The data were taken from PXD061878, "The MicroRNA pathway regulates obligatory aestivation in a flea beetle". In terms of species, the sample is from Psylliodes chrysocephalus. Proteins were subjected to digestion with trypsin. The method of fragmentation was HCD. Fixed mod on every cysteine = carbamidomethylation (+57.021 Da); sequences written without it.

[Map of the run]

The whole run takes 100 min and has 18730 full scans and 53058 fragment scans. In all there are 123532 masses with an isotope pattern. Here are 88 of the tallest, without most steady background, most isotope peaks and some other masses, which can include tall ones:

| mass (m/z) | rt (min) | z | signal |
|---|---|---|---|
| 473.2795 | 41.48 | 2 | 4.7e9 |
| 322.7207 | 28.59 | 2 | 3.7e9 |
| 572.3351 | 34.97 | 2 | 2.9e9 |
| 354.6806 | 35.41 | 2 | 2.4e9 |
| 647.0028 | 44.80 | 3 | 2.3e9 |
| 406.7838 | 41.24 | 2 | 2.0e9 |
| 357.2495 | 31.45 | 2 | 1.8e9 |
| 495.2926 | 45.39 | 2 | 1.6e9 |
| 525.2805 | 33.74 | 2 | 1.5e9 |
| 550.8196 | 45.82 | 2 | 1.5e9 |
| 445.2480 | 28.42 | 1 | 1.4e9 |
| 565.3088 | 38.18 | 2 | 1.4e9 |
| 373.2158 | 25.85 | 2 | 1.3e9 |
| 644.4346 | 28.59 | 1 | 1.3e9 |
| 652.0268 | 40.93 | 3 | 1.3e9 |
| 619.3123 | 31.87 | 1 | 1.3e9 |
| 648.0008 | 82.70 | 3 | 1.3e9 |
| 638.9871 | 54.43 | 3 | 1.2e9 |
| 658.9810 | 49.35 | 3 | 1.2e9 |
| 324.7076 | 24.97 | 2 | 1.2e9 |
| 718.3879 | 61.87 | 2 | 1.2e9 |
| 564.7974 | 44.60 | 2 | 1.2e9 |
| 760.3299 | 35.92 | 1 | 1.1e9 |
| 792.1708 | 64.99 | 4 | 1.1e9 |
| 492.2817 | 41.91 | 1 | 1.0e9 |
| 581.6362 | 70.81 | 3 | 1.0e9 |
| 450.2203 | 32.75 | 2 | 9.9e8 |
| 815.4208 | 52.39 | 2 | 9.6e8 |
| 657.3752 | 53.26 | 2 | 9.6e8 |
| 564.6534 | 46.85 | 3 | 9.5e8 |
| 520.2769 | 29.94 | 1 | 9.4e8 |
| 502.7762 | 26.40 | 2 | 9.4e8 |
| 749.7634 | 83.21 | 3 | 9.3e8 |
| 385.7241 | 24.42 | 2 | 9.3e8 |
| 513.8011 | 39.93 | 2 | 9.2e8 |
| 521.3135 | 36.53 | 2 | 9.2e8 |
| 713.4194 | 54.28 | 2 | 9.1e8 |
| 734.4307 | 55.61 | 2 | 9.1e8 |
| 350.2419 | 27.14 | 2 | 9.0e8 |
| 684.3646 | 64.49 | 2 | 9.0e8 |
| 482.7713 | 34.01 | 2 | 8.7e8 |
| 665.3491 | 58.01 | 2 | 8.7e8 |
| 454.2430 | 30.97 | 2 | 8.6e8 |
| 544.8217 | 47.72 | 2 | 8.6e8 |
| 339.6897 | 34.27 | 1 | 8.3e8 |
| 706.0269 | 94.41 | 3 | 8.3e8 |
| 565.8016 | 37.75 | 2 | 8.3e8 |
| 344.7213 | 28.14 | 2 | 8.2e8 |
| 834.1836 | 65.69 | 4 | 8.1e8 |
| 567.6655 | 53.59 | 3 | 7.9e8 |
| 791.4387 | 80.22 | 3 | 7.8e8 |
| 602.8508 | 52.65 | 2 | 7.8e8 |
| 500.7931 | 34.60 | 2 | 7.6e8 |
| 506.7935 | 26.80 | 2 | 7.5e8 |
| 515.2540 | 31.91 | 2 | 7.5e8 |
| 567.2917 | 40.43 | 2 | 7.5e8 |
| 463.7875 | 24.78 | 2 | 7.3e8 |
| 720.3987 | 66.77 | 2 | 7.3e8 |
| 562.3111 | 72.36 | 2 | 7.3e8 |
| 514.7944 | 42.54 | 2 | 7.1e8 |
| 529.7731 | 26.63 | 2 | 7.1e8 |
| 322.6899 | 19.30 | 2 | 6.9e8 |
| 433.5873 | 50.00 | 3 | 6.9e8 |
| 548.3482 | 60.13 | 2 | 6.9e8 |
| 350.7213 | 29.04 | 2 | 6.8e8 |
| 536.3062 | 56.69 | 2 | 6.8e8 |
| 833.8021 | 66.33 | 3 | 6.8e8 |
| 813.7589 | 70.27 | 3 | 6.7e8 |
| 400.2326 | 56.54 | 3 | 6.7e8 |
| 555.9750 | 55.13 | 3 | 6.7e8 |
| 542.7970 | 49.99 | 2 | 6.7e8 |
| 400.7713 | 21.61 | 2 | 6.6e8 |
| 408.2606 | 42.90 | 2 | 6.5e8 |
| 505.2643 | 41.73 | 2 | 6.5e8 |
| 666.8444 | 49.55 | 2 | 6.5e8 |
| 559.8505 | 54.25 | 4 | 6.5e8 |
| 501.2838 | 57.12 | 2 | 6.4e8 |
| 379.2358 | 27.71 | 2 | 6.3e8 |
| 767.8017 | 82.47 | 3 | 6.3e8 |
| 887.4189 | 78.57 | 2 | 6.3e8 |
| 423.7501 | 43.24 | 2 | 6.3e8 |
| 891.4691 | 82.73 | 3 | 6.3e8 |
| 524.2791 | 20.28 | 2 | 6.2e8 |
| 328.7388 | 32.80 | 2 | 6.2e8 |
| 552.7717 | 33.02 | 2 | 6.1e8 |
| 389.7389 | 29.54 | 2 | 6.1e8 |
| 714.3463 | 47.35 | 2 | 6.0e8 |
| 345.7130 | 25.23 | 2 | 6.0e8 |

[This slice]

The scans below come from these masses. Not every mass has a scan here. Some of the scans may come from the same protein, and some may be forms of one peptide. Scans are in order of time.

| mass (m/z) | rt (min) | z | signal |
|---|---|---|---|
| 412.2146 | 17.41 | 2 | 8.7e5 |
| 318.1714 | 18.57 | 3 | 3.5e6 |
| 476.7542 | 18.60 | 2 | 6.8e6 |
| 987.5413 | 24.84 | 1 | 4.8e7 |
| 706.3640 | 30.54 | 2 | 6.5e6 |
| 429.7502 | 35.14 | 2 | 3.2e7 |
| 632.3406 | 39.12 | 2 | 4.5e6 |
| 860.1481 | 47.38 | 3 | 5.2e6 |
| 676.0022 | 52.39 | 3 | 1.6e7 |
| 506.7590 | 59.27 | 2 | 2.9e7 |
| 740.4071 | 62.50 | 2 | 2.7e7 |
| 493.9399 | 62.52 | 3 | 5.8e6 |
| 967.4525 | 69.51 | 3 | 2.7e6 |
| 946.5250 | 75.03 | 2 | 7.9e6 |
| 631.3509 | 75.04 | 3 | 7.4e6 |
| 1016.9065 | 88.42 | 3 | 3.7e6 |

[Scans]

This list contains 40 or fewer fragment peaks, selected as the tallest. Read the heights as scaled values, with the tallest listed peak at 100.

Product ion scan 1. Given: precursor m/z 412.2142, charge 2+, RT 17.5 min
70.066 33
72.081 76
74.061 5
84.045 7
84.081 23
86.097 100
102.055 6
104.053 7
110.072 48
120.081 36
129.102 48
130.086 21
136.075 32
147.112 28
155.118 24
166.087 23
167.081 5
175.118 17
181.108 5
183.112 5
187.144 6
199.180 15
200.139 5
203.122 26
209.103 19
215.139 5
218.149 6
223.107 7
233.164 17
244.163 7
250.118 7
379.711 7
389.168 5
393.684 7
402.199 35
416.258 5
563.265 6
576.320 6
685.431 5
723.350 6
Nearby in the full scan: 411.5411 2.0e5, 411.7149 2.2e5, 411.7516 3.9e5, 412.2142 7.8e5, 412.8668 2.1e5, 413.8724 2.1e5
Best match: no confident match

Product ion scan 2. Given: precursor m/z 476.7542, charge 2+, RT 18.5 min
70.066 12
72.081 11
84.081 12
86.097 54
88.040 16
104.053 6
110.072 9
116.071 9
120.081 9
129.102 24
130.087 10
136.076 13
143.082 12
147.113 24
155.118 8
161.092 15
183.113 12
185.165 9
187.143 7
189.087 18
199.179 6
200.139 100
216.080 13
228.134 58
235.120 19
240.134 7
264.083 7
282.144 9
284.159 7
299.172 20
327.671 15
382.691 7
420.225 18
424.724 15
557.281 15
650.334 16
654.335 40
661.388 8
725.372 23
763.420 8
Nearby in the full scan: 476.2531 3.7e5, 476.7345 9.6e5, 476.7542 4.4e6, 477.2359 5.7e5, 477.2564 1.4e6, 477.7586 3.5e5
Best match: NLAPHWSK
Probability correct: 0.99
Could also be: -
Interpreted peaks:
a2+ 200.139
b2+ 228.134
imm. L/I 86.097
y5+ 654.335
y1+ 147.113
y1-H2O+ 129.102
y6+ 725.372
b3+ 299.172
int(PH) 235.120
y3+ 420.225
y4+ 557.281
y5++ 327.671
imm. P 70.066
imm. K-NH3 84.081
y1-NH3+ 130.087
imm. H 110.072
b3-NH3+ 282.144

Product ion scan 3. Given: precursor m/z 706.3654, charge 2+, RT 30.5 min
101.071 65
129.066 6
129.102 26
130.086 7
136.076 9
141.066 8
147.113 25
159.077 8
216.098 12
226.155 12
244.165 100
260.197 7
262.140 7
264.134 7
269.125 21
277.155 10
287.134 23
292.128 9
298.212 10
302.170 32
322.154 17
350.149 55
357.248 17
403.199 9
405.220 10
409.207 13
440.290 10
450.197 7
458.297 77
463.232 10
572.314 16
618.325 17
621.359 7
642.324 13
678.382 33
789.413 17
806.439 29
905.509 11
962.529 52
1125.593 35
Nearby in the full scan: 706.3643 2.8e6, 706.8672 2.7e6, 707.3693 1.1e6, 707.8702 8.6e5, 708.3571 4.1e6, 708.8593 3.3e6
Best match: ASQYGVQGYPTIK
Probability correct: 0.99
Could also be: -
Interpreted peaks:
y4+ 458.297
imm. Q 101.071
y9+ 962.529
y10+ 1125.593
y6+ 678.382
y7+ 806.439
y1-H2O+ 129.102
y1+ 147.113
b3+ 287.134
b3-H2O+ 269.125
y7-NH3+ 789.413
y11-H2O++ 618.325
int(SQ) 216.098
y8+ 905.509
y4-H2O+ 440.290
imm. Y 136.076
int(QY) 292.128
b2+ 159.077
b2-H2O+ 141.066
int(QY-CO) 264.134
y2+ 260.197
y1-NH3+ 130.086
y5+ 621.359
b4+ 450.197

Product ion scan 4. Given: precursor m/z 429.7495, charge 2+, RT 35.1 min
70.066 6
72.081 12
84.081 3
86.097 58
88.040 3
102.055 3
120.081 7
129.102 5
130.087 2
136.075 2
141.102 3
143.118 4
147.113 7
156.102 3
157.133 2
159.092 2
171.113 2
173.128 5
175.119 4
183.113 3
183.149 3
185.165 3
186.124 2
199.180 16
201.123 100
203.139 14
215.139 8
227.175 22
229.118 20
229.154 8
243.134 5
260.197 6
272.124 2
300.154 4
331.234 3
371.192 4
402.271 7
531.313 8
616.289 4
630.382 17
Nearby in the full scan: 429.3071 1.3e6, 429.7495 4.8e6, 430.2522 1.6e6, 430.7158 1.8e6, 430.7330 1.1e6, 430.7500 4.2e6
Best match: DIVEAALK
Probability correct: 0.95
Could also be: -
Interpreted peaks:
a2+ 201.123
imm. L/I 86.097
b2+ 229.118
y6+ 630.382
imm. V 72.081
y5+ 531.313
y1+ 147.113
y4+ 402.271
y2+ 260.197
y1-H2O+ 129.102
int(VEAA) 371.192
int(VEA) 300.154
imm. K-NH3 84.081
y3+ 331.234
imm. E 102.055
a1+ 88.040
int(EAA) 272.124
y1-NH3+ 130.087

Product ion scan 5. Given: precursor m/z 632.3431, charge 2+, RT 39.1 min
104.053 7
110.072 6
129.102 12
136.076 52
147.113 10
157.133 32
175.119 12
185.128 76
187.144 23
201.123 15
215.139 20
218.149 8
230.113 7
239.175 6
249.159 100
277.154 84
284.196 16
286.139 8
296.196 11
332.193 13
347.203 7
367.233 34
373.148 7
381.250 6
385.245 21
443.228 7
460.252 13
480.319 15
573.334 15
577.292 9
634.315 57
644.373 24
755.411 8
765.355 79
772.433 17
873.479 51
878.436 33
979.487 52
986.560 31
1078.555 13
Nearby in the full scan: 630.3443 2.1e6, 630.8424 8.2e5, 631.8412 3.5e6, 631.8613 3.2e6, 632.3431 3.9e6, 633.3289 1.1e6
Best match: ALVTIMGTEATR isolated at M+1
Probability correct: 0.99
Could also be: -
Interpreted peaks:
y7+ 765.355
b2+ 185.128
y6+ 634.315
y9+ 979.487
b4-H2O+ 367.233
y8+ 878.436
a2+ 157.133
int(TI-CO) 187.144
b4+ 385.245
int(TI) 215.139
b3+ 284.196
int(VT) 201.123
b5-H2O+ 480.319
y10+ 1078.555
y1+ 175.119
y5+ 577.292
y3+ 347.203
imm. M 104.053

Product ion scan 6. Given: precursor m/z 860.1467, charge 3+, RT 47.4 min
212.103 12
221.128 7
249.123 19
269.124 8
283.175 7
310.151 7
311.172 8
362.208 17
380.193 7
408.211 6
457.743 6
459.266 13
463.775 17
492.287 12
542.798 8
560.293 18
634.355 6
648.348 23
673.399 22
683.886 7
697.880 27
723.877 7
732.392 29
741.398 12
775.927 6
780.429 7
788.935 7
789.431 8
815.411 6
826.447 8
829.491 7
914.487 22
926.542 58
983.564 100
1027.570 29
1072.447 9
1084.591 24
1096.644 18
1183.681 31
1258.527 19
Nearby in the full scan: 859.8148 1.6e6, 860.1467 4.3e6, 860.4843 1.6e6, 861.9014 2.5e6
Best match: TAHIHPSAVLGPNVSIGPGVTIGAGVR isolated at M+1
Probability correct: 0.99
Could also be: -
Interpreted peaks:
y11+ 983.564
y10+ 926.542
y13+ 1183.681
b15-H2O++ 732.392
b10+ 1027.570
b14++ 697.880
b11+ 1084.591
b13++ 648.348
y7+ 673.399
b9+ 914.487
y12+ 1096.644
b5+ 560.293
y10++ 463.775
y5+ 459.266
int(PN) 212.103
y11++ 492.287
b15++ 741.398
int(GPN) 269.124
int(PNV) 311.172
b11++ 542.798
b16-NH3++ 789.431
b17++ 826.447
y9+ 829.491
b16-H2O++ 788.935
b3+ 310.151
b8+ 815.411
b8++ 408.211
b9++ 457.743

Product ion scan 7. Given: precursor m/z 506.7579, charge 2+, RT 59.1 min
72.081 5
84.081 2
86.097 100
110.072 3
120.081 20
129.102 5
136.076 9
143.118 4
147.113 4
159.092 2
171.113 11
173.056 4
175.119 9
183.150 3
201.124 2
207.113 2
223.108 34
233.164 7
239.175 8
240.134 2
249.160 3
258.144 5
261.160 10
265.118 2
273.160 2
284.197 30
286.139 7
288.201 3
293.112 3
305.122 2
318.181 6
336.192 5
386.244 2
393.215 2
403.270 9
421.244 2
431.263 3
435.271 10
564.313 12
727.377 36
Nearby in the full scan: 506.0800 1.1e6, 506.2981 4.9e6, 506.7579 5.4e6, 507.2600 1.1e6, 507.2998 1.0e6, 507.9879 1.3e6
Best match: DGIYEFLR
Probability correct: 0.99
Could also be: -
Interpreted peaks:
imm. L/I 86.097
y5+ 727.377
imm. F 120.081
y4+ 564.313
int(GI) 171.113
int(FL) 261.160
y3+ 435.271
y1+ 175.119
imm. Y 136.076
int(FL-CO) 233.164
b3+ 286.139
a3+ 258.144
b2+ 173.056
int(GI-CO) 143.118
int(YE) 293.112
y2+ 288.201
int(YE-CO) 265.118

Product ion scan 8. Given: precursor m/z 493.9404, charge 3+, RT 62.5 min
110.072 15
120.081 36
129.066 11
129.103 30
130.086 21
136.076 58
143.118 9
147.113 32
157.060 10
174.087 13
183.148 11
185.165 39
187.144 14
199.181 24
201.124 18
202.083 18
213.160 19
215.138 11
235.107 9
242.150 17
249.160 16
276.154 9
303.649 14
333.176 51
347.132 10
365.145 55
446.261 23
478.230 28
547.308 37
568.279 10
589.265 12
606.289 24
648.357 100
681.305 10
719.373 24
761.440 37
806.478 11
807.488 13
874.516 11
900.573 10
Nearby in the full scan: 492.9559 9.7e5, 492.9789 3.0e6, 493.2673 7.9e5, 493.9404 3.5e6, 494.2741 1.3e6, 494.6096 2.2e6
Best match: NSYIQILTTIGEK
Probability correct: 0.99
Could also be: -
Interpreted peaks:
y6+ 648.357
imm. Y 136.076
b3+ 365.145
y3+ 333.176
y5+ 547.308
y7+ 761.440
y1+ 147.113
y1-H2O+ 129.103
b4+ 478.230
b5+ 606.289
b6+ 719.373
y4+ 446.261
y1-NH3+ 130.086
b2+ 202.083
int(IQ) 242.150
int(LT-CO) 187.144
a2+ 174.087
b5-NH3+ 589.265
int(LT) 215.138
b3-H2O+ 347.132
y2+ 276.154

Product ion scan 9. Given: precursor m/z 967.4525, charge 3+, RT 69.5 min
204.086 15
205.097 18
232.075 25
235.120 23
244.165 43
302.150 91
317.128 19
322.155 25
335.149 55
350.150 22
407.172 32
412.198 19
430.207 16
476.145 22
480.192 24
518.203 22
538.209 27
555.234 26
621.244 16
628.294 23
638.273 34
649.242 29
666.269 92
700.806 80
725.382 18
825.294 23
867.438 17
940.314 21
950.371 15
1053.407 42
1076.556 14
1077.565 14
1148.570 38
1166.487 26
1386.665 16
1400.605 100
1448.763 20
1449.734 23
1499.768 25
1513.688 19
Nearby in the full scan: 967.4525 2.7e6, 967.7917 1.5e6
Best match: ACEDKPLCIVSILPHILDCQSDCR isolated at M+1
Probability correct: 0.90
Could also be: -
Interpreted peaks:
y11+ 1400.605
y11++ 700.806
y2+ 335.149
y8+ 1053.407
y19++ 1148.570
y9+ 1166.487
b13+ 1499.768
b2+ 232.075
b11-H2O++ 628.294
int(PH) 235.120
y6+ 825.294
b4+ 476.145
y8-H2O++ 518.203
y7+ 940.314
y12+ 1513.688
b15++ 867.438
b12+ 1386.665

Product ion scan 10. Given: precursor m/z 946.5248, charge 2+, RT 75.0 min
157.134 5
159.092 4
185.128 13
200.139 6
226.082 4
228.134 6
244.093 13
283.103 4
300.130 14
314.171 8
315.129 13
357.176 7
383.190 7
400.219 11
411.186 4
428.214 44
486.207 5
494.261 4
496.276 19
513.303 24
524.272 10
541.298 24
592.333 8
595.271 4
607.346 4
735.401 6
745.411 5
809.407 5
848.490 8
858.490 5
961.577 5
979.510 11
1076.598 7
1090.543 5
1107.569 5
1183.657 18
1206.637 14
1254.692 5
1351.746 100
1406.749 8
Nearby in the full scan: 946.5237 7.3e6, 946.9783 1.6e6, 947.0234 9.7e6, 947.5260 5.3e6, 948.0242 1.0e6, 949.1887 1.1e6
Best match: LAENIPAPEVIQLLDEK
Probability correct: 0.99
Could also be: -
Interpreted peaks:
y12+ 1351.746
b4+ 428.214
b5+ 541.298
a5+ 513.303
y10+ 1183.657
int(EN) 244.093
b2+ 185.128
int(AEN) 315.129
a4+ 400.219
b5-NH3+ 524.272
b3+ 314.171
y10++ 592.333
int(ENI) 357.176
int(NI) 228.134
int(NI-CO) 200.139
y6+ 745.411
y7+ 858.490
a2+ 157.134
y11+ 1254.692
int(PAPEVI) 607.346
int(PAPEV) 494.261
b4-NH3+ 411.186
int(EN-H2O) 226.082
Probable second peptide in the scan: NGQWSIVQGLTIDDFAK [z=2] - b3+ 300.130, b4+ 486.207, y5+ 595.271, y7+ 809.407, y9+ 979.510, y10+ 1107.569, y11+ 1206.637, y13+ 1406.749

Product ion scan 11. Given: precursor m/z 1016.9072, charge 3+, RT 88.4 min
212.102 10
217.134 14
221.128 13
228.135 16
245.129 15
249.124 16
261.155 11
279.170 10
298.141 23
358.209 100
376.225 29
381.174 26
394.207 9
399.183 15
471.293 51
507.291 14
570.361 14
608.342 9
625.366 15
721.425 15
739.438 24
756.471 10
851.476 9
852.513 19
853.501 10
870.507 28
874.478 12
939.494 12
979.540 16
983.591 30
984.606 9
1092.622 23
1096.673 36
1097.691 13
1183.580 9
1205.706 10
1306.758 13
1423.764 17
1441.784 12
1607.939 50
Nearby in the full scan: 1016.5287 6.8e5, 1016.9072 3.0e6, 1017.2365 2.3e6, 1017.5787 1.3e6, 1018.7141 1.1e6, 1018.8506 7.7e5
Best match: LNPSITILGCSVSVPAETILLNSVVLPNK
Probability correct: 0.90
Could also be: -
Interpreted peaks:
y3+ 358.209
y4+ 471.293
y15+ 1607.939
y10+ 1096.673
y9+ 983.591
y8+ 870.507
b7+ 739.438
int(PAE) 298.141
b8+ 852.513
b14-H2O+ 1423.764
b2+ 228.135
b7-H2O+ 721.425
y5+ 570.361
b5-H2O+ 507.291
b14+ 1441.784
y2+ 261.155
int(NP) 212.102
b6-H2O+ 608.342
b4-H2O+ 394.207

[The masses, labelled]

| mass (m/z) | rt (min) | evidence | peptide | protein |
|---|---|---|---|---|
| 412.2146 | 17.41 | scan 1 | unlabelled | - |
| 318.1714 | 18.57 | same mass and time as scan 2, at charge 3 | NLAPHWSK | Protein disulfide-isomerase A6 homolog (A0A9P0CPK9) |
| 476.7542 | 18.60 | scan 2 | NLAPHWSK | Protein disulfide-isomerase A6 homolog (A0A9P0CPK9) |
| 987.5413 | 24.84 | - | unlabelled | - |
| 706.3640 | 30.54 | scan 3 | ASQYGVQGYPTIK | Protein disulfide-isomerase A6 homolog (A0A9P0CPK9) |
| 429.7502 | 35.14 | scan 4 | DIVEAALK | Protein disulfide-isomerase A6 homolog (A0A9P0CPK9) |
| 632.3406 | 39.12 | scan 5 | ALVTIMGTEATR isolated at M+1 | Nucleotidyl transferase domain-containing protein (A0A9P0CJM1) |
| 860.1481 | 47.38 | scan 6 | TAHIHPSAVLGPNVSIGPGVTIGAGVR isolated at M+1 | Nucleotidyl transferase domain-containing protein (A0A9P0CJM1) |
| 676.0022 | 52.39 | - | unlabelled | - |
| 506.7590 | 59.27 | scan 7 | DGIYEFLR | Protein disulfide-isomerase A6 homolog (A0A9P0CPK9) |
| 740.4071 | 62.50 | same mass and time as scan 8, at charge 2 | NSYIQILTTIGEK | Protein disulfide-isomerase A6 homolog (A0A9P0CPK9) |
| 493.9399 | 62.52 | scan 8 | NSYIQILTTIGEK | Protein disulfide-isomerase A6 homolog (A0A9P0CPK9) |
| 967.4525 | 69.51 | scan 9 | ACEDKPLCIVSILPHILDCQSDCR isolated at M+1 | Protein disulfide-isomerase A6 homolog (A0A9P0CPK9) |
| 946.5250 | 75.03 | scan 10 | LAENIPAPEVIQLLDEK | Protein disulfide-isomerase A6 homolog (A0A9P0CPK9) |
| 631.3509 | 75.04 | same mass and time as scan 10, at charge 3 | LAENIPAPEVIQLLDEK | Protein disulfide-isomerase A6 homolog (A0A9P0CPK9) |
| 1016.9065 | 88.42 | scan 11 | LNPSITILGCSVSVPAETILLNSVVLPNK | Nucleotidyl transferase domain-containing protein (A0A9P0CJM1) |

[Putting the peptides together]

- Scans 2, 3, 4, 7, 8, 9 and 10: 7 peptides of Protein disulfide-isomerase A6 homolog (PSYICH_LOCUS4479, A0A9P0CPK9). These scans cover residues 119-126, 186-193, 216-228, 258-274, 279-315 and 368-375 of its 427 residues.
- Scans 5, 6 and 11: 3 peptides of Nucleotidyl transferase domain-containing protein (PSYICH_LOCUS555, A0A9P0CJM1). These scans cover residues 138-149, 297-323 and 386-414 of its 426 residues.